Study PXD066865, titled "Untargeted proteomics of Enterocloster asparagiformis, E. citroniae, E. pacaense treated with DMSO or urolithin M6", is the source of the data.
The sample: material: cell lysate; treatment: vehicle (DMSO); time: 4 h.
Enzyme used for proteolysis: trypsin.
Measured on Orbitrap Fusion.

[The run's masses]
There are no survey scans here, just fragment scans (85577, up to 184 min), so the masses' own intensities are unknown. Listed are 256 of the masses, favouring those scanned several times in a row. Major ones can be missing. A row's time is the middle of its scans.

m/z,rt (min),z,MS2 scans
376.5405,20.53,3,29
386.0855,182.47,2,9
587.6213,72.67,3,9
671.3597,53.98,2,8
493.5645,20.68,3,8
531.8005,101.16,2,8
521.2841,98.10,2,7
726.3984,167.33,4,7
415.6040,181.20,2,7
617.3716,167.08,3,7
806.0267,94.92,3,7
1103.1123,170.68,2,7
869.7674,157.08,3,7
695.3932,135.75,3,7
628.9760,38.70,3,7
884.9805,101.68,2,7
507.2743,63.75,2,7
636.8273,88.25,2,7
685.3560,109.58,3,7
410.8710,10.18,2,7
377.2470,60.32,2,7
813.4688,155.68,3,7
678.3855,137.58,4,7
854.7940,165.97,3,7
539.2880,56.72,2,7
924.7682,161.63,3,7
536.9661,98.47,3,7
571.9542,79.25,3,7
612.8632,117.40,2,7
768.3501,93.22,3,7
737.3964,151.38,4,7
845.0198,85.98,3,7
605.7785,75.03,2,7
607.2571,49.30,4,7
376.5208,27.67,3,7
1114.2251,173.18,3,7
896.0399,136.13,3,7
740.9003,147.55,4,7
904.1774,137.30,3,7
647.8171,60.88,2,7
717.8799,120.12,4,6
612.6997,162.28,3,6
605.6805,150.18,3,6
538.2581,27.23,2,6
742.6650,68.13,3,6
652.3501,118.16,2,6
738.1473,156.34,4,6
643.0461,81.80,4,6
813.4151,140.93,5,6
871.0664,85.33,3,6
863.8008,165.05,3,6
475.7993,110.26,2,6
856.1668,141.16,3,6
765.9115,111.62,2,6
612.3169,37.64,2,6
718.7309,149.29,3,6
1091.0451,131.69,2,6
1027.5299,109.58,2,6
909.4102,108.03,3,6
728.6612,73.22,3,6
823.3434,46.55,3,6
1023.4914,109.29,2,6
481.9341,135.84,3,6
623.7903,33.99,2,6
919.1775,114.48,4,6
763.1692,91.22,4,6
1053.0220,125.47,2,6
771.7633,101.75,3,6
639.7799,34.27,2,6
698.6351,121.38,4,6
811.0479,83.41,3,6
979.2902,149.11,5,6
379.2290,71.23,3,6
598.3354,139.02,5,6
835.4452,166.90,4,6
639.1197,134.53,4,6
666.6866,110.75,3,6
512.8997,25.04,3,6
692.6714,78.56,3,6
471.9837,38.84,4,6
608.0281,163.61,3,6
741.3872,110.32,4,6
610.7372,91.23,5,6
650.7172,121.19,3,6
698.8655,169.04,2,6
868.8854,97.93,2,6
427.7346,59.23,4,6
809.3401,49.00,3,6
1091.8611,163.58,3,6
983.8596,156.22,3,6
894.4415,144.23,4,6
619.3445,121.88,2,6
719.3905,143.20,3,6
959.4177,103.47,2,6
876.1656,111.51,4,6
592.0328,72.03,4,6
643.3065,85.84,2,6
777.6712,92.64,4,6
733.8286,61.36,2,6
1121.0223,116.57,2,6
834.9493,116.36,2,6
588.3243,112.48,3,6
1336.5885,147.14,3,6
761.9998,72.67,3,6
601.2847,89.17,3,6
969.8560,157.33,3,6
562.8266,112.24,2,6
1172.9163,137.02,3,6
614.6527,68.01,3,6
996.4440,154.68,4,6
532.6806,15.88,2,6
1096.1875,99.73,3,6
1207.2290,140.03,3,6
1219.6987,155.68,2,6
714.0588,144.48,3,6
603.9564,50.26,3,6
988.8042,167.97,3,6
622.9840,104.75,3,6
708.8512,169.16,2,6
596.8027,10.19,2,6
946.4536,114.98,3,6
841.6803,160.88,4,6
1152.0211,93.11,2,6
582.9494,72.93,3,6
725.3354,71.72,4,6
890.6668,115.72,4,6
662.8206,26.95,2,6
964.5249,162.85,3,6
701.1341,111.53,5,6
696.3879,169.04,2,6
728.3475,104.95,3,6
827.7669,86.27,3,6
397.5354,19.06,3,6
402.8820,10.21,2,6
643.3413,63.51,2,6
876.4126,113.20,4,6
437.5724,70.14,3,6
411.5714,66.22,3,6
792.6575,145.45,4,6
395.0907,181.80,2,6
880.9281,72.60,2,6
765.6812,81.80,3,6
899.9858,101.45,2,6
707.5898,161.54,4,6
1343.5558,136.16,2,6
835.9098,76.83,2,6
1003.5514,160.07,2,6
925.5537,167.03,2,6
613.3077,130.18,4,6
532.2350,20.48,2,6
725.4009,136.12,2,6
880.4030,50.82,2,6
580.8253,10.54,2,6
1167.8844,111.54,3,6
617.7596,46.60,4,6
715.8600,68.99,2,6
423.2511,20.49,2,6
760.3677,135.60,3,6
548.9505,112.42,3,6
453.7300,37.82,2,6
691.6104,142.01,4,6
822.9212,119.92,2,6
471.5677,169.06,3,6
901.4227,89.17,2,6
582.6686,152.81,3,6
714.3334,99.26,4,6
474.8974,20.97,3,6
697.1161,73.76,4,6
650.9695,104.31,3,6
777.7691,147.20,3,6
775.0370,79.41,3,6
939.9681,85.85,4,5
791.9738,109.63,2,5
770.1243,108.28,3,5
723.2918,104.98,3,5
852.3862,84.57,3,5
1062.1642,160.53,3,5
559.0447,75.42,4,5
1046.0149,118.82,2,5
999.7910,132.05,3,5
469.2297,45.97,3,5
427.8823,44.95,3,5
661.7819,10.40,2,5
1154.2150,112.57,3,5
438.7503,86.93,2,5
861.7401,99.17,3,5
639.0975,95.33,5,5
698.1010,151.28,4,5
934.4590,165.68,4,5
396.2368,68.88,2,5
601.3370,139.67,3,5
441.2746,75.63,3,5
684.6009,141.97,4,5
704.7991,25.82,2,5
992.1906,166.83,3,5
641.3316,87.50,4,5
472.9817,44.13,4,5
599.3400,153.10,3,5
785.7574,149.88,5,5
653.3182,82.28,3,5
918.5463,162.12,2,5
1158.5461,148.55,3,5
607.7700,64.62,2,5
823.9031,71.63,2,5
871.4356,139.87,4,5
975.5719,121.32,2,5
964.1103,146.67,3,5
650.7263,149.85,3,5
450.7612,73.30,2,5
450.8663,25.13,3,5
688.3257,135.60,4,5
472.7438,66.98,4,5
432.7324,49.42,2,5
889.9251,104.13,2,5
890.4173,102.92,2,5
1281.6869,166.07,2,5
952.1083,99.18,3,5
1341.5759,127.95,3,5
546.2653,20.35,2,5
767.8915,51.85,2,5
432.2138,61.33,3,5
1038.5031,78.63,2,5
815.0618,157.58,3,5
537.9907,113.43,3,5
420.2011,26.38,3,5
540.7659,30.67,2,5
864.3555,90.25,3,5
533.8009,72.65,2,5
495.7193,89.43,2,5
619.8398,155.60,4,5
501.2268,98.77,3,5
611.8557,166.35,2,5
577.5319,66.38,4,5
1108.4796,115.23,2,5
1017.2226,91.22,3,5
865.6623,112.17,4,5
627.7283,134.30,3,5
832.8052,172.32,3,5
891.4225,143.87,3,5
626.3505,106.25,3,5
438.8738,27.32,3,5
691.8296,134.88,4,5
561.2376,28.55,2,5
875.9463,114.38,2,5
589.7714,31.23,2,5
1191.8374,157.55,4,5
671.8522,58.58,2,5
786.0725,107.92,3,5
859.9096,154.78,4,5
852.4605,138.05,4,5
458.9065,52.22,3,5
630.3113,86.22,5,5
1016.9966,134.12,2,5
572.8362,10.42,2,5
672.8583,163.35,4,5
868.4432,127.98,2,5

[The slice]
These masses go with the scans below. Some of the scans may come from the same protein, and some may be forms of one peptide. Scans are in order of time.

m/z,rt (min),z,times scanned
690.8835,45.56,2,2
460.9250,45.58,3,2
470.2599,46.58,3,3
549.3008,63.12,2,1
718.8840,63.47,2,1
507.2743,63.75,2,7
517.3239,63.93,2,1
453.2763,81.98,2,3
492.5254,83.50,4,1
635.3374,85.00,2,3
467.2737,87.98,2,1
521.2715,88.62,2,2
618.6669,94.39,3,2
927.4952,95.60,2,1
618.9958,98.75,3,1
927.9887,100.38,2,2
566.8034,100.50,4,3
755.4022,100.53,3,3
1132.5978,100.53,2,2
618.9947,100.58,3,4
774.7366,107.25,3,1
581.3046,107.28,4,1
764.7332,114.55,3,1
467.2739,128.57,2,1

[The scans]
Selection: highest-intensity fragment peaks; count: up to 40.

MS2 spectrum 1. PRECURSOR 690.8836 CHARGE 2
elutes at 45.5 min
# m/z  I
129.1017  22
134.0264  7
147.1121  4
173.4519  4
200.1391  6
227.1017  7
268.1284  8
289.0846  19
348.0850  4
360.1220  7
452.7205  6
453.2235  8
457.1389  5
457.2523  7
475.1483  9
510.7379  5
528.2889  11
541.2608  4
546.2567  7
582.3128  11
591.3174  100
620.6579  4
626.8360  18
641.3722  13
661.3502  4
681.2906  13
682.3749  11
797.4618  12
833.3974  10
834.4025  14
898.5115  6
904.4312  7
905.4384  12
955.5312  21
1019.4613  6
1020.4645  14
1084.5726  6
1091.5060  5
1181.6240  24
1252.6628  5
Matched peaks: 200.1391 b_2; 227.1017 internal PE; 457.2523 y_5; 528.2889 y_6; 541.2608 internal PEGTGV; 582.3128 y_13-H2O^2+; 591.3174 y_13^2+; 626.8360 y_14^2+; 641.3722 y_7; 682.3749 p-NH3^2+; 797.4618 y_9; 898.5115 y_10; 955.5312 y_11; 1084.5726 y_12; 1181.6240 y_13; 1252.6628 y_14
Assignment: KAPEGTGVIAGGPAR 0.99

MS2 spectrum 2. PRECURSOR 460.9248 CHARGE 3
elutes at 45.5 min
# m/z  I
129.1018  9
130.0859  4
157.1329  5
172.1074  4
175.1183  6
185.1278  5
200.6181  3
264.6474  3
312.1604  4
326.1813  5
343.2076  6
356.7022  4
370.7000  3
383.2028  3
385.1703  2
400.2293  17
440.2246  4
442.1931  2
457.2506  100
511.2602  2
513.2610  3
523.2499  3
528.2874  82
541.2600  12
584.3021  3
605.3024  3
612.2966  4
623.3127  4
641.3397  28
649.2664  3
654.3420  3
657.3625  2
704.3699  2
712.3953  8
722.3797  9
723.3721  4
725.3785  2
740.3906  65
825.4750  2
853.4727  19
Matched peaks: 157.1329 internal IA-CO; 172.1074 y_3^2+; 175.1183 y_1; 185.1278 internal IA; 200.6181 y_4^2+; 264.6474 y_6^2+; 312.1604 b_7-H2O^2+; 326.1813 y_3-NH3; 343.2076 y_3; 370.7000 b_8^2+; 383.2028 y_4-NH3; 385.1703 internal PEGT; 400.2293 y_4; 440.2246 y_5-NH3; 442.1931 internal PEGTG; 457.2506 y_5; 511.2602 y_6-NH3; 528.2874 y_6; 541.2600 internal PEGTGV; 584.3021 b_6; 623.3127 b_7-H2O; 712.3953 a_8; 722.3797 b_8-H2O; 723.3721 b_8-NH3; 740.3906 b_8; 825.4750 a_9; 853.4727 b_9
Assignment: KAPEGTGVIAGGPAR 0.99

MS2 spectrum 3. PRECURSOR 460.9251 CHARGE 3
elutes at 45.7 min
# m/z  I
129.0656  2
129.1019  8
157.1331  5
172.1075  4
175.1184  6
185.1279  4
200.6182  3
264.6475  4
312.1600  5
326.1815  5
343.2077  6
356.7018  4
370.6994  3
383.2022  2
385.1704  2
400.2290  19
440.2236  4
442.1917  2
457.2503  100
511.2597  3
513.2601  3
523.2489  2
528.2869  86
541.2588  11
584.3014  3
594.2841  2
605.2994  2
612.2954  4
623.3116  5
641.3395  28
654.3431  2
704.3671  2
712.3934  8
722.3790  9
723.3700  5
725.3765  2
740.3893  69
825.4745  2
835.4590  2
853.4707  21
The same precursor as scan 2 and at about the same time. The peaks in common include that scan's y_1, y_3, y_3^2+, y_4, y_4^2+, y_5, y_6 and y_6^2+.
Matched peaks: 129.0656 internal AG; 157.1331 internal IA-CO; 172.1075 y_3^2+; 175.1184 y_1; 185.1279 internal IA; 200.6182 y_4^2+; 264.6475 y_6^2+; 312.1600 b_7-H2O^2+; 326.1815 y_3-NH3; 343.2077 y_3; 370.6994 b_8^2+; 383.2022 y_4-NH3; 385.1704 internal PEGT; 400.2290 y_4; 440.2236 y_5-NH3; 442.1917 internal PEGTG; 457.2503 y_5; 511.2597 y_6-NH3; 528.2869 y_6; 541.2588 internal PEGTGV; 584.3014 b_6; 623.3116 b_7-H2O; 712.3934 a_8; 722.3790 b_8-H2O; 723.3700 b_8-NH3; 740.3893 b_8; 825.4745 a_9; 835.4590 b_9-H2O; 853.4707 b_9
Assignment: KAPEGTGVIAGGPAR 0.99

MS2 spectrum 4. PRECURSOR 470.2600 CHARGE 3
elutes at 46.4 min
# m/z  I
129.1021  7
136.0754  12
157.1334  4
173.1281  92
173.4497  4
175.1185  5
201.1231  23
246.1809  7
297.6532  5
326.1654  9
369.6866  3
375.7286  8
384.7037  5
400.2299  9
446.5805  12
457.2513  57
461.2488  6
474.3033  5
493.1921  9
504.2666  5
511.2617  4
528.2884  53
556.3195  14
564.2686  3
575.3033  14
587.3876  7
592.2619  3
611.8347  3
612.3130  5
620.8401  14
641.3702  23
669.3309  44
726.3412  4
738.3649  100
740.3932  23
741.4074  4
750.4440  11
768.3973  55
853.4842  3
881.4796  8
Matched peaks: 175.1185 y_1; 297.6532 b_6-H2O^2+; 326.1654 b_7-H2O^2+; 384.7037 b_8^2+; 400.2299 y_4; 457.2513 y_5; 511.2617 b_5; 528.2884 y_6; 612.3130 b_6; 641.3702 y_7; 669.3309 b_7; 768.3973 b_8; 853.4842 a_9; 881.4796 b_9
Assignment: RAPEGTGVIAGGPAR 0.99

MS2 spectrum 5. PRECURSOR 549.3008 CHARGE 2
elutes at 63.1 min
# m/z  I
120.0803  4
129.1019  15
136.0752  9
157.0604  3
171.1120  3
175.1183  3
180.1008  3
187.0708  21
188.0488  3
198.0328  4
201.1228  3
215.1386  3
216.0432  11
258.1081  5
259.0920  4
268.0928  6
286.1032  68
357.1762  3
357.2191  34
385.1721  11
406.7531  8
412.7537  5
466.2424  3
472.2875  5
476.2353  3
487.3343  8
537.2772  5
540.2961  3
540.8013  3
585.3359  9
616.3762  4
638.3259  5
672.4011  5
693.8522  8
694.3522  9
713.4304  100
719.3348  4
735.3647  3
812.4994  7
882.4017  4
Matched peaks: 129.1019 y_1-H2O; 157.0604 b_2; 187.0708 internal GE; 258.1081 a_3; 268.0928 b_3-H2O; 286.1032 b_3; 357.1762 a_4; 357.2191 y_6^2+; 385.1721 b_4; 406.7531 y_7^2+; 487.3343 y_4; 540.2961 p-H2O^2+; 540.8013 p-H2O^2+ isotope; 616.3762 y_5; 713.4304 y_6; 812.4994 y_7
Assignment: [Formyl]-AGEVPEAIRK 0.85

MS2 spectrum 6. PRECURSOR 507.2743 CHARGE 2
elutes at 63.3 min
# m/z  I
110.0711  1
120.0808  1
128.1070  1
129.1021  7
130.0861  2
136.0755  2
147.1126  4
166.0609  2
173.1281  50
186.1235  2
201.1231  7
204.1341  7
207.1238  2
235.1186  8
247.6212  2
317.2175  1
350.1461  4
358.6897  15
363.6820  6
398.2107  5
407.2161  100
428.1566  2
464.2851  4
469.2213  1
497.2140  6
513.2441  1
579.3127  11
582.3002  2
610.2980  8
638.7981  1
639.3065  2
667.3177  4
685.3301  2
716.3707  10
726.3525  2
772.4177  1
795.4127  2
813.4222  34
Matched peaks: 110.0711 Imm-H; 120.0808 Imm-F; 129.1021 y_1-H2O; 130.0861 y_1-NH3; 147.1126 y_1; 173.1281 a_2; 186.1235 y_2-H2O; 201.1231 b_2; 204.1341 y_2; 207.1238 internal PH-CO; 235.1186 internal PH; 317.2175 y_3; 350.1461 internal PHD; 358.6897 y_6^2+; 398.2107 y_7-H2O^2+; 407.2161 y_7^2+; 464.2851 y_4; 497.2140 internal PHDF; 513.2441 internal HDFI; 579.3127 y_5; 610.2980 internal PHDFI; 667.3177 internal PHDFIG; 716.3707 y_6; 795.4127 y_7-H2O; 813.4222 y_7
Assignment: SIPHDFIGK 0.99

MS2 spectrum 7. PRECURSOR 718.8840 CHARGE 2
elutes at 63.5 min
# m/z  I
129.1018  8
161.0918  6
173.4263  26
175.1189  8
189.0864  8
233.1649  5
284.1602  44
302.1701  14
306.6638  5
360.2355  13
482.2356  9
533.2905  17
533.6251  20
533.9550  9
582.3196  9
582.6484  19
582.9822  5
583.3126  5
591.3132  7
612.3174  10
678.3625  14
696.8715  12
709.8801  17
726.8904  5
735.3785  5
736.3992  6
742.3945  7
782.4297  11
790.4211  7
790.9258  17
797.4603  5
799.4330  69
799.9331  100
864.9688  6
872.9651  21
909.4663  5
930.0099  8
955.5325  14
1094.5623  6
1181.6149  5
Matched peaks: 175.1189 y_1; 482.2356 b_4; 582.3196 y_13-H2O^2+; 591.3132 y_13^2+; 709.8801 p-H2O^2+; 797.4603 y_9; 909.4663 b_9; 955.5325 y_11; 1094.5623 b_12; 1181.6149 y_13
Assignment: [Formyl]-RAPEGTGVIAGGPAR 0.35

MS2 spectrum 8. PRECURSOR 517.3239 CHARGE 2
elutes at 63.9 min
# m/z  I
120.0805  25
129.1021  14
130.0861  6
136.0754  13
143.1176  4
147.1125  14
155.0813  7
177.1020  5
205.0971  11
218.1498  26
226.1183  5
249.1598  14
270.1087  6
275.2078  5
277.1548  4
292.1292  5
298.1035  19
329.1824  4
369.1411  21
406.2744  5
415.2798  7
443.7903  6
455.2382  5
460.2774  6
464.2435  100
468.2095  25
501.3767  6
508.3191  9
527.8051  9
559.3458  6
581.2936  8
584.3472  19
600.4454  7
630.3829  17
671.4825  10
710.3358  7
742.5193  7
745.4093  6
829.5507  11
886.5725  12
Matched peaks: 120.0805 Imm-F; 129.1021 y_1-H2O; 130.0861 y_1-NH3; 147.1125 y_1; 177.1020 a_2; 205.0971 b_2; 275.2078 y_2; 292.1292 b_3; 329.1824 internal SAAV; 406.2744 y_8-H2O^2+; 415.2798 y_8^2+; 443.7903 y_9^2+; 501.3767 y_4; 508.3191 p-H2O^2+; 600.4454 y_5; 671.4825 y_6; 742.5193 y_7; 829.5507 y_8; 886.5725 y_9
Assignment: FGSAAVLLKK 0.99

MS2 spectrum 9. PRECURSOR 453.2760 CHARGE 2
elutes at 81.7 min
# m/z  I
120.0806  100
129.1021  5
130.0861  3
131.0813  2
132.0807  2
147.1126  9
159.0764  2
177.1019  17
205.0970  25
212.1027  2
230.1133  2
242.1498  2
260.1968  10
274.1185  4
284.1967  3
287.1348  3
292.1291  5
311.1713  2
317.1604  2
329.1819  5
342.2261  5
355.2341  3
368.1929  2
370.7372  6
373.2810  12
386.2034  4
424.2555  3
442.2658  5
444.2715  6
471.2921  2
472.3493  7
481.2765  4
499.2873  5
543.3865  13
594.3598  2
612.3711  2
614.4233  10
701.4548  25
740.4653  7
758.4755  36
Relative to scan 8, this peptide measures about 128.10 Da lighter. The peaks in common include that scan's b_2, b_3 and y_1. Moved by the same mass: scan 8's y_4 to 373.2810 (y_3 here), y_5 to 472.3493 (y_4 here), y_6 to 543.3865 (y_5 here), y_7 to 614.4233 (y_6 here), y_8 to 701.4548 (y_7 here).
Matched peaks: 120.0806 Imm-F; 129.1021 y_1-H2O; 130.0861 y_1-NH3; 131.0813 internal SA-CO; 147.1126 y_1; 159.0764 internal SA; 177.1019 a_2; 205.0970 b_2; 212.1027 internal SAA-H2O; 230.1133 internal SAA; 242.1498 internal AAV; 260.1968 y_2; 274.1185 b_3-H2O; 284.1967 internal AVL; 287.1348 internal GSAA; 292.1291 b_3; 329.1819 internal SAAV; 342.2261 y_7-H2O^2+; 355.2341 internal AAVL; 370.7372 y_8-H2O^2+; 373.2810 y_3; 444.2715 p-H2O^2+; 472.3493 y_4; 543.3865 y_5; 614.4233 y_6; 701.4548 y_7; 740.4653 y_8-H2O; 758.4755 y_8
Assignment: FGSAAVLLK 0.99

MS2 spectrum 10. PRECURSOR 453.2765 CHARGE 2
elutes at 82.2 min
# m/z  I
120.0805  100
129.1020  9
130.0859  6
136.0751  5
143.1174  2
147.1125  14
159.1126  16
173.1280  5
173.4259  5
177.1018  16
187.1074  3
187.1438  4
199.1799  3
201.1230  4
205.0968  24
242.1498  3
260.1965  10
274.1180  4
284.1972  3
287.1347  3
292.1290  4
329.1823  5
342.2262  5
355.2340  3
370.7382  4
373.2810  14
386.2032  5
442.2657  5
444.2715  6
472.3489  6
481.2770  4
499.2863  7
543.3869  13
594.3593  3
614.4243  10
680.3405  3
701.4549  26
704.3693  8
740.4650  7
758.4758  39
The same precursor as scan 9 and at about the same time. The peaks in common include scan 9's y_1, y_2, y_3, y_4, y_5, y_6, y_7 and y_8.
Matched peaks: 120.0805 Imm-F; 129.1020 y_1-H2O; 130.0859 y_1-NH3; 147.1125 y_1; 177.1018 a_2; 205.0968 b_2; 242.1498 internal AAV; 260.1965 y_2; 274.1180 b_3-H2O; 284.1972 internal AVL; 287.1347 internal GSAA; 292.1290 b_3; 329.1823 internal SAAV; 342.2262 y_7-H2O^2+; 355.2340 internal AAVL; 370.7382 y_8-H2O^2+; 373.2810 y_3; 444.2715 p-H2O^2+; 472.3489 y_4; 543.3869 y_5; 614.4243 y_6; 701.4549 y_7; 740.4650 y_8-H2O; 758.4758 y_8
Assignment: FGSAAVLLK 0.99

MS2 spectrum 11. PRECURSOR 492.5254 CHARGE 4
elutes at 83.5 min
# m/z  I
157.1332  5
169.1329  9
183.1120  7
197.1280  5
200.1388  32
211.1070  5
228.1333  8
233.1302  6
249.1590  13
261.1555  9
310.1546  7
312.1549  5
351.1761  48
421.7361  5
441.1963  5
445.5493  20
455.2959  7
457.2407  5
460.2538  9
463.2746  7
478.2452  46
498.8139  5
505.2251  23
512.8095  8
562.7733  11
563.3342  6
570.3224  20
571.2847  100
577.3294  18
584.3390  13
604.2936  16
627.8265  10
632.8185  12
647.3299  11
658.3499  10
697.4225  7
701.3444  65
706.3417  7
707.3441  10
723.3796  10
Matched peaks: 261.1555 y_2; 312.1549 internal PVD; 351.1761 y_6^2+; 441.1963 internal PVDE; 455.2959 internal KNLV; 457.2407 b_5; 463.2746 b_9^2+; 505.2251 y_4; 512.8095 b_10^2+; 570.3224 b_6; 577.3294 b_11^2+; 604.2936 y_5; 701.3444 y_6
Assignment: GKEAAIKNLVEIPVDENK 0.99

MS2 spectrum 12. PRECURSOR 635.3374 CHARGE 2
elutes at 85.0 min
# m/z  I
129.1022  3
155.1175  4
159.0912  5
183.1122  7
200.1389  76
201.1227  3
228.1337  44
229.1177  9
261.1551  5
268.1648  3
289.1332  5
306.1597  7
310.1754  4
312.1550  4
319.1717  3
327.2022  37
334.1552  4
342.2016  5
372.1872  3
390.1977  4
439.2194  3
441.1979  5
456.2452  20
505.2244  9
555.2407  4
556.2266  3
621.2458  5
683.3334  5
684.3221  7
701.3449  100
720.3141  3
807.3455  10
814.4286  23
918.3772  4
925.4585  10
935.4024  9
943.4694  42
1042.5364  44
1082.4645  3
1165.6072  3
Compared with scan 11, this peptide measures about 697.41 Da lighter. Recurring here: scan 11's y_2, y_4 and y_6.
Matched peaks: 129.1022 y_1-H2O; 200.1389 a_2; 201.1227 internal VE-CO; 228.1337 b_2; 229.1177 internal VE; 261.1551 y_2; 310.1754 b_3-NH3; 312.1550 internal PVD; 327.2022 b_3; 342.2016 internal LVE; 372.1872 y_3-H2O; 390.1977 y_3; 439.2194 b_4-NH3; 441.1979 internal PVDE; 456.2452 b_4; 505.2244 y_4; 555.2407 internal PVDEN; 683.3334 y_6-H2O; 684.3221 y_6-NH3; 701.3449 y_6; 814.4286 y_7; 925.4585 y_8-H2O; 943.4694 y_8; 1042.5364 y_9
Assignment: NLVEIPVDENK 0.99

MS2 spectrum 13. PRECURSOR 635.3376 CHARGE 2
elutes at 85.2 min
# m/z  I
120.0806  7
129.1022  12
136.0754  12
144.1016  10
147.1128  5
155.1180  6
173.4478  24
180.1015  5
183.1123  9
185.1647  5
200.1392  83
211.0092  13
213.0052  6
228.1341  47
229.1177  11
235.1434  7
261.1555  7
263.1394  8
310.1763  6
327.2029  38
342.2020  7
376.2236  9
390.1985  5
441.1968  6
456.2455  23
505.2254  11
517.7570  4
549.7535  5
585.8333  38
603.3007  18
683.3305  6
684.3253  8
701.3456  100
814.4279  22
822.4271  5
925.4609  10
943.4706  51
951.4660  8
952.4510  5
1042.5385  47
The same precursor as scan 12 and at about the same time. Recurring here: scan 12's b_4, y_2, y_3, y_4, y_6, y_7, y_8 and y_9.
Matched peaks: 129.1022 y_1-H2O; 147.1128 y_1; 200.1392 a_2; 228.1341 b_2; 229.1177 internal VE; 261.1555 y_2; 310.1763 b_3-NH3; 327.2029 b_3; 342.2020 internal LVE; 390.1985 y_3; 441.1968 internal PVDE; 456.2455 b_4; 505.2254 y_4; 683.3305 y_6-H2O; 684.3253 y_6-NH3; 701.3456 y_6; 814.4279 y_7; 925.4609 y_8-H2O; 943.4706 y_8; 1042.5385 y_9
Assignment: NLVEIPVDENK 0.99

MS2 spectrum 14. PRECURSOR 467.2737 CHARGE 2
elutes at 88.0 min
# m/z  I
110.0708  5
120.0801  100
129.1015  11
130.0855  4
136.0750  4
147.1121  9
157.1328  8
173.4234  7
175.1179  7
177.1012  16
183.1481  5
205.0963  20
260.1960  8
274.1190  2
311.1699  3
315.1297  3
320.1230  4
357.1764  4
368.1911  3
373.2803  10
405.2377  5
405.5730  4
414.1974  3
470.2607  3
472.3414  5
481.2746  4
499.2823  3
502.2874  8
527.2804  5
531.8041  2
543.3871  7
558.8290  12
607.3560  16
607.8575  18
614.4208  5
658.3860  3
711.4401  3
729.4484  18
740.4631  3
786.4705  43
Relative to scan 10, this peptide measures about 27.99 Da heavier. The peaks in common include that scan's b_2, y_1, y_2, y_3, y_5 and y_6. Moved by the same mass: scan 10's b_3 to 320.1230, y_7 to 729.4484, y_8 to 786.4705.
Matched peaks: 120.0801 Imm-F; 129.1015 y_1-H2O; 130.0855 y_1-NH3; 147.1121 y_1; 177.1012 a_2; 205.0963 b_2; 260.1960 y_2; 315.1297 internal GS[Formyl]AA; 320.1230 b_3; 357.1764 internal S[Formyl]AAV; 373.2803 y_3; 543.3871 y_5; 614.4208 y_6; 711.4401 y_7-H2O; 729.4484 y_7; 786.4705 y_8
Assignment: FGS[Formyl]AAVLLK 0.90

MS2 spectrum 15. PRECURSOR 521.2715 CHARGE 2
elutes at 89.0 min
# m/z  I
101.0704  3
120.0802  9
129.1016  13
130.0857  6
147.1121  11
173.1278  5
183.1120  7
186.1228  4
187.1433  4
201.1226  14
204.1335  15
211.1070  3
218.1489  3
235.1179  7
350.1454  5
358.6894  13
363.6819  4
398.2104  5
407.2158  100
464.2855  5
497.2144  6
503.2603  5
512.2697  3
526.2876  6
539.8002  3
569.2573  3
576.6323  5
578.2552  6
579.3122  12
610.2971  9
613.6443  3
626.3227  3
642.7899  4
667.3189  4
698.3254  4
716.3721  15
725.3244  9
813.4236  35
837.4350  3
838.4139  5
Relative to scan 6, this peptide measures about 27.99 Da heavier. Recurring here: that scan's y_1, y_2, y_4, y_5, y_6, y_6^2+, y_7 and y_7^2+.
Matched peaks: 120.0802 Imm-F; 129.1016 y_1-H2O; 130.0857 y_1-NH3; 147.1121 y_1; 186.1228 y_2-H2O; 201.1226 a_2; 204.1335 y_2; 211.1070 b_2-H2O; 235.1179 internal PH; 350.1454 internal PHD; 358.6894 y_6^2+; 398.2104 y_7-H2O^2+; 407.2158 y_7^2+; 464.2855 y_4; 497.2144 internal PHDF; 512.2697 p-H2O^2+; 578.2552 b_5; 579.3122 y_5; 610.2971 internal PHDFI; 667.3189 internal PHDFIG; 716.3721 y_6; 725.3244 b_6; 813.4236 y_7; 838.4139 b_7
Assignment: [Formyl]-SIPHDFIGK 0.55; else S[Formyl]IPHDFIGK 0.30
Same sequence; the site is what is uncertain.

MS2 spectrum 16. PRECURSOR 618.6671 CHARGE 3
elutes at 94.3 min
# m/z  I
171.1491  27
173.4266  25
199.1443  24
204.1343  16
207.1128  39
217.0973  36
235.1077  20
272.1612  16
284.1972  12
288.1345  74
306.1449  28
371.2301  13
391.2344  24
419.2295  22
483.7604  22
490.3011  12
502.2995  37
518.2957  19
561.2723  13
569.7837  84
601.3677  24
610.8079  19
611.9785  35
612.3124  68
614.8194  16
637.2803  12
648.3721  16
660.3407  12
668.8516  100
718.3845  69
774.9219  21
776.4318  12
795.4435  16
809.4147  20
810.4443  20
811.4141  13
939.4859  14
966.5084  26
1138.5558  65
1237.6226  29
Matched peaks: 171.1491 internal VV-CO; 199.1443 internal VV; 204.1343 y_2; 207.1128 a_2; 217.0973 b_2-H2O; 235.1077 b_2; 272.1612 internal SAL; 284.1972 internal ALV; 288.1345 b_3-H2O; 306.1449 b_3; 371.2301 internal SALV; 391.2344 a_4; 419.2295 b_4; 483.7604 y_11^2+; 490.3011 a_5; 502.2995 y_6; 518.2957 b_5; 561.2723 y_13-NH3^2+; 569.7837 y_13^2+; 601.3677 y_7; 610.8079 y_14-NH3^2+; 660.3407 y_15-NH3^2+; 668.8516 y_15^2+; 718.3845 y_16^2+; 774.9219 y_17^2+; 795.4435 y_9; 810.4443 y_18^2+; 966.5084 y_11; 1138.5558 y_13; 1237.6226 y_14
Assignment: FSALVVVGDGNGHVGAGLGK 0.99

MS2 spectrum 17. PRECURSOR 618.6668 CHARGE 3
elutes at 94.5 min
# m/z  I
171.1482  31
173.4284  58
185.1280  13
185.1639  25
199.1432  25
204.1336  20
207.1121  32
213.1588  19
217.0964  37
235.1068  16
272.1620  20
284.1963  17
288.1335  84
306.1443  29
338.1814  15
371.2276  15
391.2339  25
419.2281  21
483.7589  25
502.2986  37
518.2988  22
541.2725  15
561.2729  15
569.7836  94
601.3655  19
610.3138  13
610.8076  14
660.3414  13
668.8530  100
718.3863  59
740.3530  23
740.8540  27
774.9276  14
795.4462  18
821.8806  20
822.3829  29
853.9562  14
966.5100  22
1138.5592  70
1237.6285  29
Same precursor as scan 16 and at about the same time. Recurring here: scan 16's y_11, y_11^2+, y_13, y_13^2+, y_14, y_15^2+, y_16^2+ and y_17^2+.
Matched peaks: 171.1482 internal VV-CO; 185.1280 internal AL; 185.1639 internal LV-CO; 199.1432 internal VV; 204.1336 y_2; 207.1121 a_2; 213.1588 internal LV; 217.0964 b_2-H2O; 235.1068 b_2; 272.1620 internal SAL; 284.1963 internal ALV; 288.1335 b_3-H2O; 306.1443 b_3; 371.2276 internal SALV; 391.2339 a_4; 419.2281 b_4; 483.7589 y_11^2+; 502.2986 y_6; 518.2988 b_5; 541.2725 y_12^2+; 561.2729 y_13-NH3^2+; 569.7836 y_13^2+; 601.3655 y_7; 610.3138 y_14-H2O^2+; 610.8076 y_14-NH3^2+; 660.3414 y_15-NH3^2+; 668.8530 y_15^2+; 718.3863 y_16^2+; 774.9276 y_17^2+; 795.4462 y_9; 853.9562 y_19^2+; 966.5100 y_11; 1138.5592 y_13; 1237.6285 y_14
Assignment: FSALVVVGDGNGHVGAGLGK 0.99

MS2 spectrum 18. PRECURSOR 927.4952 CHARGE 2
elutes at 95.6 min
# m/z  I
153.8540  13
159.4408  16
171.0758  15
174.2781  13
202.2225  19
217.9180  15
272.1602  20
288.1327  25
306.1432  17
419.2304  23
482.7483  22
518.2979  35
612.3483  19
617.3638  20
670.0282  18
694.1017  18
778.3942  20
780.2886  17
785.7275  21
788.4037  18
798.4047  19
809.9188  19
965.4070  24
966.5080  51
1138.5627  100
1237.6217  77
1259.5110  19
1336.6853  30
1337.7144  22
The same neutral mass as scan 17, at another charge. The peaks in common include scan 17's b_3, b_4, b_5, y_11, y_13 and y_14.
Matched peaks: 272.1602 internal SAL; 288.1327 b_3-H2O; 306.1432 b_3; 419.2304 b_4; 518.2979 b_5; 617.3638 b_6; 966.5080 y_11; 1138.5627 y_13; 1237.6217 y_14; 1336.6853 y_15
Assignment: FSALVVVGDGNGHVGAGLGK 0.90

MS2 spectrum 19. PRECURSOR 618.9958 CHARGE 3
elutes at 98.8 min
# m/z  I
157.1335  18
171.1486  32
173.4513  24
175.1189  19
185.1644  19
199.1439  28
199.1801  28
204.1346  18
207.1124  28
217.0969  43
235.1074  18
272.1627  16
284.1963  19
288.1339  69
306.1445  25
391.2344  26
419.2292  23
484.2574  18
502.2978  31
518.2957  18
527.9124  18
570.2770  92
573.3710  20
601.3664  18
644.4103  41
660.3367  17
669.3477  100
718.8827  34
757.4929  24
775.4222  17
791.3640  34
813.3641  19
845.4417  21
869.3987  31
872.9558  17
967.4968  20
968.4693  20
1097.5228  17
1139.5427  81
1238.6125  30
Compared with scan 16, this peptide measures about 0.99 Da heavier. Recurring here: that scan's b_2, b_3, b_4, b_5, y_2, y_6 and y_7. Shifted by that mass, divided by the ion's charge: that scan's y_11 to 967.4968, y_11^2+ to 484.2574, y_13 to 1139.5427, y_13^2+ to 570.2770, y_14 to 1238.6125.
Matched peaks: 171.1486 internal VV-CO; 199.1439 internal VV; 204.1346 y_2; 207.1124 a_2; 217.0969 b_2-H2O; 235.1074 b_2; 272.1627 internal SAL; 284.1963 internal ALV; 288.1339 b_3-H2O; 306.1445 b_3; 391.2344 a_4; 419.2292 b_4; 484.2574 y_11^2+; 502.2978 y_6; 518.2957 b_5; 570.2770 y_13^2+; 601.3664 y_7; 660.3367 y_15-H2O^2+; 669.3477 y_15^2+; 718.8827 y_16^2+; 775.4222 y_17^2+; 845.4417 y_19-H2O^2+; 967.4968 y_11; 1139.5427 y_13; 1238.6125 y_14
Assignment: FSALVVVGDGN[Deamidated]GHVGAGLGK 0.95

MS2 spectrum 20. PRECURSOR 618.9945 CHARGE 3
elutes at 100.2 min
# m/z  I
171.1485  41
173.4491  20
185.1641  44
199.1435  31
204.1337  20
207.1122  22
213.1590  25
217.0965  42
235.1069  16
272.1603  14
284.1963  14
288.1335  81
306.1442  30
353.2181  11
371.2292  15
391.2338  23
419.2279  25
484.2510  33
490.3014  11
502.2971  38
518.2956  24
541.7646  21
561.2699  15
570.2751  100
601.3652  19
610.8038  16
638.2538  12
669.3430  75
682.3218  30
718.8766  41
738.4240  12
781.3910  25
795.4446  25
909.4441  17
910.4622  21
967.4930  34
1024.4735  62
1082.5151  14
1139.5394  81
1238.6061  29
The same precursor as scan 19. Recurring here: scan 19's y_7, y_11, y_11^2+, y_13, y_13^2+, y_14, y_15^2+ and y_16^2+.
Matched peaks: 171.1485 internal VV-CO; 185.1641 internal LV-CO; 199.1435 internal VV; 204.1337 y_2; 207.1122 a_2; 213.1590 internal LV; 217.0965 b_2-H2O; 235.1069 b_2; 272.1603 internal SAL; 284.1963 internal ALV; 288.1335 b_3-H2O; 306.1442 b_3; 371.2292 internal SALV; 391.2338 a_4; 419.2279 b_4; 484.2510 y_11^2+; 490.3014 a_5; 502.2971 y_6; 518.2956 b_5; 541.7646 y_12^2+; 561.2699 y_13-H2O^2+; 570.2751 y_13^2+; 601.3652 y_7; 610.8038 y_14-H2O^2+; 669.3430 y_15^2+; 718.8766 y_16^2+; 738.4240 y_8; 795.4446 y_9; 967.4930 y_11; 1082.5151 y_12; 1139.5394 y_13; 1238.6061 y_14
Assignment: FSALVVVGDGN[Deamidated]GHVGAGLGK 0.98

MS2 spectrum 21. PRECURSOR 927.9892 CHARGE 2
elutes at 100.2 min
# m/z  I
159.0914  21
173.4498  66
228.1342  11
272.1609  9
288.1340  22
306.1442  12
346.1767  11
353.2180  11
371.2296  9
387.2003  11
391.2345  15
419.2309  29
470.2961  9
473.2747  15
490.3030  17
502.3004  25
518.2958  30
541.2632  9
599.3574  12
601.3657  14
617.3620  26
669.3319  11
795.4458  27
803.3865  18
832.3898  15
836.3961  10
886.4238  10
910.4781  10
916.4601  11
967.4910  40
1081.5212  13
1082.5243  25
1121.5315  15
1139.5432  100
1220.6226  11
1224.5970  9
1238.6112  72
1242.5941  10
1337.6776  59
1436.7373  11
The same neutral mass as scan 19, in a different charge state. The peaks in common include scan 19's b_4, b_5, y_6, y_7, y_11, y_13, y_14 and y_15^2+.
Matched peaks: 228.1342 internal VGA; 272.1609 internal SAL; 288.1340 b_3-H2O; 306.1442 b_3; 371.2296 internal SALV; 391.2345 a_4; 419.2309 b_4; 490.3030 a_5; 502.3004 y_6; 518.2958 b_5; 599.3574 b_6-H2O; 601.3657 y_7; 617.3620 b_6; 669.3319 y_15^2+; 795.4458 y_9; 910.4781 y_10; 967.4910 y_11; 1082.5243 y_12; 1121.5315 y_13-H2O; 1139.5432 y_13; 1220.6226 y_14-H2O; 1238.6112 y_14; 1337.6776 y_15; 1436.7373 y_16
Assignment: FSALVVVGDGN[Deamidated]GHVGAGLGK 0.99

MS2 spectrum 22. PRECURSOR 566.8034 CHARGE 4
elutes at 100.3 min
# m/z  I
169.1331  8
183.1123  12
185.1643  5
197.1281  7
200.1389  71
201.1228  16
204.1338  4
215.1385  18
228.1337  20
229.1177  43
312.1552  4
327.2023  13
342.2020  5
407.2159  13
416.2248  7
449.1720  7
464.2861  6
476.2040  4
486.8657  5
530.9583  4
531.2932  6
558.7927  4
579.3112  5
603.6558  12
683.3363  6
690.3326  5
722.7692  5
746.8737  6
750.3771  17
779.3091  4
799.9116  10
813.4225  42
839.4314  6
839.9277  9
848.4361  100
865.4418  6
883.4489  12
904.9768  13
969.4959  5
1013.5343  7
Relative to scan 6, the neutral mass is about 1250.65 Da heavier. The peaks in common include that scan's y_2, y_4, y_5, y_7 and y_7^2+.
Matched peaks: 169.1331 internal PV-CO; 183.1123 internal SI-H2O; 197.1281 internal PV; 200.1389 a_2; 201.1228 internal SI; 204.1338 y_2; 228.1337 b_2; 229.1177 internal VE; 312.1552 internal PVD; 327.2023 b_3; 342.2020 internal LVE; 407.2159 y_7^2+; 464.2861 y_4; 579.3112 y_5; 603.6558 y_16^3+; 683.3363 internal PVDENK; 750.3771 y_13^2+; 799.9116 y_14^2+; 813.4225 y_7; 839.4314 y_15-H2O^2+; 839.9277 y_15-NH3^2+; 848.4361 y_15^2+; 904.9768 y_16^2+; 969.4959 y_17^2+; 1013.5343 y_9
Assignment: NLVEIPVDENKSIPHDFIGK 0.99

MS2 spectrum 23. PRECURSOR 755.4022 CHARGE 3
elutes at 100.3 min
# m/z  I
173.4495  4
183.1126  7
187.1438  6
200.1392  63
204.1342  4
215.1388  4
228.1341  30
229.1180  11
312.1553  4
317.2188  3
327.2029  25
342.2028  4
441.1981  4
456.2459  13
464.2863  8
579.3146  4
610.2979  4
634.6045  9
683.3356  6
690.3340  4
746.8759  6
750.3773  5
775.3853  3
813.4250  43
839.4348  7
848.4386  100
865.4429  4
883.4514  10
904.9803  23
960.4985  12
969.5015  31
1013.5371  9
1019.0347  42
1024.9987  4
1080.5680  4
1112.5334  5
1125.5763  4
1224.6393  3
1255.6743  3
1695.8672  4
The same neutral mass as scan 22, in a different charge state and at about the same time. The peaks in common include that scan's y_4, y_5, y_7, y_9, y_13^2+, y_15^2+, y_16^2+ and y_17^2+.
Matched peaks: 200.1392 a_2; 204.1342 y_2; 228.1341 b_2; 229.1180 internal VE; 312.1553 internal PVD; 317.2188 y_3; 327.2029 b_3; 342.2028 internal LVE; 441.1981 internal PVDE; 456.2459 b_4; 464.2863 y_4; 579.3146 y_5; 610.2979 internal PHDFI; 683.3356 internal PVDENK; 750.3773 y_13^2+; 813.4250 y_7; 839.4348 y_15-H2O^2+; 848.4386 y_15^2+; 904.9803 y_16^2+; 960.4985 y_17-H2O^2+; 969.5015 y_17^2+; 1013.5371 y_9; 1019.0347 y_18^2+; 1255.6743 y_11; 1695.8672 y_15
Assignment: NLVEIPVDENKSIPHDFIGK 0.99

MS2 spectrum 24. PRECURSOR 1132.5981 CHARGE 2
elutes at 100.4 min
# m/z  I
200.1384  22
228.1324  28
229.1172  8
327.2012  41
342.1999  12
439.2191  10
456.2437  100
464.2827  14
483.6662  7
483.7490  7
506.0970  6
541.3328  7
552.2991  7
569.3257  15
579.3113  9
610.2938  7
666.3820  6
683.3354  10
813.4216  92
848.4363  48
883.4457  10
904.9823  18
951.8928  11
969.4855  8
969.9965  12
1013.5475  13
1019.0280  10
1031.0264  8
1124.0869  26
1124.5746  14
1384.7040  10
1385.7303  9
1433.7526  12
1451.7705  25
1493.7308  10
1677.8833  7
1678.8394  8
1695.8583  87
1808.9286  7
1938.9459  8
The same neutral mass as scan 22, in a different charge state and at about the same time. The peaks in common include scan 22's b_3, y_4, y_5, y_7, y_9, y_15^2+, y_16^2+ and y_17^2+.
Matched peaks: 200.1384 a_2; 228.1324 b_2; 229.1172 internal VE; 327.2012 b_3; 342.1999 internal LVE; 439.2191 b_4-NH3; 456.2437 b_4; 464.2827 y_4; 541.3328 a_5; 552.2991 b_5-NH3; 569.3257 b_5; 579.3113 y_5; 610.2938 internal PHDFI; 666.3820 b_6; 683.3354 internal PVDENK; 813.4216 y_7; 848.4363 y_15^2+; 904.9823 y_16^2+; 969.4855 y_17^2+; 1013.5475 y_9; 1019.0280 y_18^2+; 1031.0264 b_18^2+; 1124.0869 p-NH3^2+; 1384.7040 y_12; 1433.7526 b_13-H2O; 1451.7705 b_13; 1678.8394 y_15-NH3; 1695.8583 y_15; 1808.9286 y_16
Assignment: NLVEIPVDENKSIPHDFIGK 0.99

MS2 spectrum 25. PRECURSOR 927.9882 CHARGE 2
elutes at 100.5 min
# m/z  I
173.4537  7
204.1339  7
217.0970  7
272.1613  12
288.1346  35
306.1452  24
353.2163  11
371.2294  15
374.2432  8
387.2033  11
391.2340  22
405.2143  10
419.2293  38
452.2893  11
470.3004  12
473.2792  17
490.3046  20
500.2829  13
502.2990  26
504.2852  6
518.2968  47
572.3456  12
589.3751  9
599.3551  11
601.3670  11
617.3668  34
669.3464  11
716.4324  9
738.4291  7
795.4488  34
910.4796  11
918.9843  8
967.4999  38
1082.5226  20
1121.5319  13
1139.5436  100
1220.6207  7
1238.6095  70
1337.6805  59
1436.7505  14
The same neutral mass as scan 20, in a different charge state and at about the same time. The peaks in common include that scan's y_7, y_8, y_9, y_11, y_12, y_13, y_14 and y_15^2+.
Matched peaks: 204.1339 y_2; 217.0970 b_2-H2O; 272.1613 internal SAL; 288.1346 b_3-H2O; 306.1452 b_3; 371.2294 internal SALV; 374.2432 y_4; 391.2340 a_4; 419.2293 b_4; 490.3046 a_5; 500.2829 b_5-H2O; 502.2990 y_6; 518.2968 b_5; 589.3751 a_6; 599.3551 b_6-H2O; 601.3670 y_7; 617.3668 b_6; 669.3464 y_15^2+; 716.4324 b_7; 738.4291 y_8; 795.4488 y_9; 910.4796 y_10; 918.9843 p-H2O^2+; 967.4999 y_11; 1082.5226 y_12; 1121.5319 y_13-H2O; 1139.5436 y_13; 1238.6095 y_14; 1337.6805 y_15; 1436.7505 y_16
Assignment: FSALVVVGDGN[Deamidated]GHVGAGLGK 0.99

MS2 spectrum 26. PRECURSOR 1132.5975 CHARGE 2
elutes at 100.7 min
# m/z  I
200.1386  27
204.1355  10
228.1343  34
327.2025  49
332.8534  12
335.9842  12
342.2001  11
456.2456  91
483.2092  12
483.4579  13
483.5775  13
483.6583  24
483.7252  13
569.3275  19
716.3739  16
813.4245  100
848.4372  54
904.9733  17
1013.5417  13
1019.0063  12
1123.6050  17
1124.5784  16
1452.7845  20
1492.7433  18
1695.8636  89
Same precursor as scan 24 and at about the same time. Shared peaks include scan 24's b_3, b_4, b_5, y_7, y_9, y_15, y_15^2+ and y_16^2+.
Matched peaks: 200.1386 a_2; 204.1355 y_2; 228.1343 b_2; 327.2025 b_3; 342.2001 internal LVE; 456.2456 b_4; 569.3275 b_5; 716.3739 y_6; 813.4245 y_7; 848.4372 y_15^2+; 904.9733 y_16^2+; 1013.5417 y_9; 1695.8636 y_15
Assignment: NLVEIPVDENKSIPHDFIGK 0.90

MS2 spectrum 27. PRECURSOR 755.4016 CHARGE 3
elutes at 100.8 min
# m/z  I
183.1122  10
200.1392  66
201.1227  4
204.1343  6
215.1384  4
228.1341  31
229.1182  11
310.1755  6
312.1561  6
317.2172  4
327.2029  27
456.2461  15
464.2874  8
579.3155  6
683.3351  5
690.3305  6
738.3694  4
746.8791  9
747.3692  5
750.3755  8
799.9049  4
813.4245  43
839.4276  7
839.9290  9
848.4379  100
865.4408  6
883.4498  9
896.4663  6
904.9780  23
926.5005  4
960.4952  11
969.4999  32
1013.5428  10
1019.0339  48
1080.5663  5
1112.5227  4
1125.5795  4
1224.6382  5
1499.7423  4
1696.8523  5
Same neutral mass as scan 24, at another charge and at about the same time. The peaks in common include scan 24's y_4, y_5, y_7, y_9, y_15^2+, y_16^2+, y_17^2+ and y_18^2+.
Matched peaks: 183.1122 internal SI-H2O; 200.1392 a_2; 201.1227 internal SI; 204.1343 y_2; 228.1341 b_2; 229.1182 internal VE; 310.1755 b_3-NH3; 312.1561 internal PVD; 317.2172 y_3; 327.2029 b_3; 456.2461 b_4; 464.2874 y_4; 579.3155 y_5; 683.3351 internal PVDENK; 750.3755 y_13^2+; 799.9049 y_14^2+; 813.4245 y_7; 839.4276 y_15-H2O^2+; 839.9290 y_15-NH3^2+; 848.4379 y_15^2+; 896.4663 y_16-NH3^2+; 904.9780 y_16^2+; 926.5005 y_8; 960.4952 y_17-H2O^2+; 969.4999 y_17^2+; 1013.5428 y_9; 1019.0339 y_18^2+; 1499.7423 y_13
Assignment: NLVEIPVDENKSIPHDFIGK 0.99

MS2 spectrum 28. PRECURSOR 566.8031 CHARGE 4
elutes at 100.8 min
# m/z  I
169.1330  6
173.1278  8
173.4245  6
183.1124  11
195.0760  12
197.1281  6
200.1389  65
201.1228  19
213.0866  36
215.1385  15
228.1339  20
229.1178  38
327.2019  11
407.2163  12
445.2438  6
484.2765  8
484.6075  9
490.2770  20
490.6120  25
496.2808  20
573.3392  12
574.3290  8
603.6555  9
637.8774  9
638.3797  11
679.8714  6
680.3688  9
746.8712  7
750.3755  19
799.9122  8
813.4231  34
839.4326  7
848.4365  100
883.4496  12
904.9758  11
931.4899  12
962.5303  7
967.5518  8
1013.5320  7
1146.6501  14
Same neutral mass as scan 27, in a different charge state and at about the same time. Recurring here: scan 27's b_2, b_3, y_7, y_9, y_13^2+, y_14^2+, y_15^2+ and y_16^2+.
Matched peaks: 169.1330 internal PV-CO; 173.1278 internal SI-CO; 183.1124 internal SI-H2O; 197.1281 internal PV; 200.1389 a_2; 201.1228 internal SI; 228.1339 b_2; 229.1178 internal VE; 327.2019 b_3; 407.2163 y_7^2+; 603.6555 y_16^3+; 750.3755 y_13^2+; 799.9122 y_14^2+; 813.4231 y_7; 839.4326 y_15-H2O^2+; 848.4365 y_15^2+; 904.9758 y_16^2+; 1013.5320 y_9
Assignment: NLVEIPVDENKSIPHDFIGK 0.90

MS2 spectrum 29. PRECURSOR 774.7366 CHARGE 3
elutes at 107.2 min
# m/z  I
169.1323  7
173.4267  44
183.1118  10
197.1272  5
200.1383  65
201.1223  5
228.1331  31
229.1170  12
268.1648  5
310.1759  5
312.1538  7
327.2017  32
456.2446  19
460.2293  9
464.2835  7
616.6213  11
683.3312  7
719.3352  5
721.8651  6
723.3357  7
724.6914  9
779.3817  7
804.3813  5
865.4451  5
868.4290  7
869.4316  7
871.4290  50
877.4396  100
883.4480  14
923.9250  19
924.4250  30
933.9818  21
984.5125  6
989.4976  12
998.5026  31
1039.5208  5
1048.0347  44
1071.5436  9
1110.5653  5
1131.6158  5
Matched peaks: no assignments
Assignment: unknown

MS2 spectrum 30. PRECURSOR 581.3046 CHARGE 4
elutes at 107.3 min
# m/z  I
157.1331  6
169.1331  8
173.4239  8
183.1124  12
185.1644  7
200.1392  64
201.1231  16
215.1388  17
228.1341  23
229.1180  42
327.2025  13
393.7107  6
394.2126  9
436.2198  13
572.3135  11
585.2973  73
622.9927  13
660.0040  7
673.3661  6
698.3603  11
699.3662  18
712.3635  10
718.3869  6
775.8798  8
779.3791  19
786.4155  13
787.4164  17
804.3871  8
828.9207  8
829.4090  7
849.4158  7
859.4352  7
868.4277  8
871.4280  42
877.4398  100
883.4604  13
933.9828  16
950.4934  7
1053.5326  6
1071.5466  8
Matched peaks: no assignments
Assignment: none found

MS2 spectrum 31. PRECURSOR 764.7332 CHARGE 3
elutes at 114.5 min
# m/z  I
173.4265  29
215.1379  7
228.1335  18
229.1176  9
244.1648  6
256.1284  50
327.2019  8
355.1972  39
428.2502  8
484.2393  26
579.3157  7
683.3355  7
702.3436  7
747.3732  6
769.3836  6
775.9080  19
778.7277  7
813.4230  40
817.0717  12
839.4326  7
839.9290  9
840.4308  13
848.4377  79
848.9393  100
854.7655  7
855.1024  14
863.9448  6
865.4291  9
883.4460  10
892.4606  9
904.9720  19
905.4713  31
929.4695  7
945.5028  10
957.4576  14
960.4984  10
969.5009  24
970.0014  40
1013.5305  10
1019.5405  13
Matched peaks: 228.1335 a_2; 229.1176 internal VE; 256.1284 b_2; 327.2019 a_3; 355.1972 b_3; 484.2393 b_4; 579.3157 y_5; 683.3355 internal PVDENK; 813.4230 y_7; 839.4326 y_15-H2O^2+; 839.9290 y_15-NH3^2+; 840.4308 y_15-NH3^2+ isotope; 848.4377 y_15^2+; 848.9393 y_15^2+ isotope; 904.9720 y_16^2+; 905.4713 y_16^2+ isotope; 960.4984 y_17-H2O^2+; 969.5009 y_17^2+; 970.0014 y_17^2+ isotope; 1013.5305 y_9
Assignment: [Formyl]-NLVEIPVDENKSIPHDFIGK 0.35

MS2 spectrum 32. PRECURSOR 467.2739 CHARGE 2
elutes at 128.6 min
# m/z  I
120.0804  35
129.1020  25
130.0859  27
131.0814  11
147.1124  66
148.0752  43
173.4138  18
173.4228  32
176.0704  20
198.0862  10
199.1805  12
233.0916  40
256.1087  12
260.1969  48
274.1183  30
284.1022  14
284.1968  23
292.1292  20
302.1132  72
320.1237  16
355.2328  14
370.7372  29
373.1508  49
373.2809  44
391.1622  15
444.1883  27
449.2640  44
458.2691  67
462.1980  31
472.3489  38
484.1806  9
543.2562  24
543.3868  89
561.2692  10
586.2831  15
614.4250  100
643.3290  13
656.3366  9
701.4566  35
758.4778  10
Same precursor as scan 14, but 41 min later. A modification may sit on another residue here, which would move the fragments between the two sites. Shared peaks include scan 14's b_3, y_1, y_2, y_3, y_5 and y_6.
Matched peaks: 120.0804 Imm-F; 129.1020 y_1-H2O; 130.0859 y_1-NH3; 147.1124 y_1; 148.0752 a_1; 176.0704 b_1; 233.0916 b_2; 260.1969 y_2; 284.1968 internal AVL; 292.1292 a_3; 302.1132 b_3-H2O; 320.1237 b_3; 355.2328 internal AAVL; 370.7372 y_8-H2O^2+; 373.1508 b_4-H2O; 373.2809 y_3; 391.1622 b_4; 444.1883 b_5-H2O; 458.2691 p-H2O^2+; 462.1980 b_5; 472.3489 y_4; 543.2562 b_6-H2O; 543.3868 y_5; 561.2692 b_6; 614.4250 y_6; 656.3366 b_7-H2O; 701.4566 y_7; 758.4778 y_8
Assignment: [Formyl]-FGSAAVLLK 0.90

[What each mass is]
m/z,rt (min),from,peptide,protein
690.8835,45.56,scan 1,KAPEGTGVIAGGPAR,rpsE
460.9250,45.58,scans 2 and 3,KAPEGTGVIAGGPAR,rpsE
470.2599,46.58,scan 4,RAPEGTGVIAGGPAR,a variant or close relative of rpsE
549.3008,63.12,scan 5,[Formyl]-AGEVPEAIRK,rpsE
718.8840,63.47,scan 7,[Formyl]-RAPEGTGVIAGGPAR (only a guess),"a variant or close relative of rpsE, if the peptide is right"
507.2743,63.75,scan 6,SIPHDFIGK,rpsE
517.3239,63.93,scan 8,FGSAAVLLKK,rpsE
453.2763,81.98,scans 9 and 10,FGSAAVLLK,rpsE
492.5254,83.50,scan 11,GKEAAIKNLVEIPVDENK,rpsE
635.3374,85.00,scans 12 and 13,NLVEIPVDENK,rpsE
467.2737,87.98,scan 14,FGS[Formyl]AAVLLK,rpsE
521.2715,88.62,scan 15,[Formyl]-SIPHDFIGK (site uncertain),rpsE
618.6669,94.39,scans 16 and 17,FSALVVVGDGNGHVGAGLGK,rpsE
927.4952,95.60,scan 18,FSALVVVGDGNGHVGAGLGK,rpsE
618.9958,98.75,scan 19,FSALVVVGDGN[Deamidated]GHVGAGLGK,rpsE
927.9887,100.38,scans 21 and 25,FSALVVVGDGN[Deamidated]GHVGAGLGK,rpsE
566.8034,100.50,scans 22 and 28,NLVEIPVDENKSIPHDFIGK,rpsE
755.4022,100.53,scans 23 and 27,NLVEIPVDENKSIPHDFIGK,rpsE
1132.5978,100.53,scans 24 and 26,NLVEIPVDENKSIPHDFIGK,rpsE
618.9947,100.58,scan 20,FSALVVVGDGN[Deamidated]GHVGAGLGK,rpsE
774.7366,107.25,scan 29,unknown,-
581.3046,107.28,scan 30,unknown,-
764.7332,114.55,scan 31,[Formyl]-NLVEIPVDENKSIPHDFIGK (only a guess),"rpsE, if the peptide is right"
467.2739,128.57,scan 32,[Formyl]-FGSAAVLLK,rpsE

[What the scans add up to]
- Scans 1, 2, 3, 4, 5, 6, 8, 9, 10, 11, 12, 13, 14, 15, 16, 17, 18, 19, 20, 21, 22, 23, 24, 25, 26, 27, 28 and 32: 10 peptides of Small ribosomal subunit protein uS5 (rpsE, A0ABV1D8R3, Enterocloster hominis) or of its close relatives. Scans 7 and 31 may belong here too.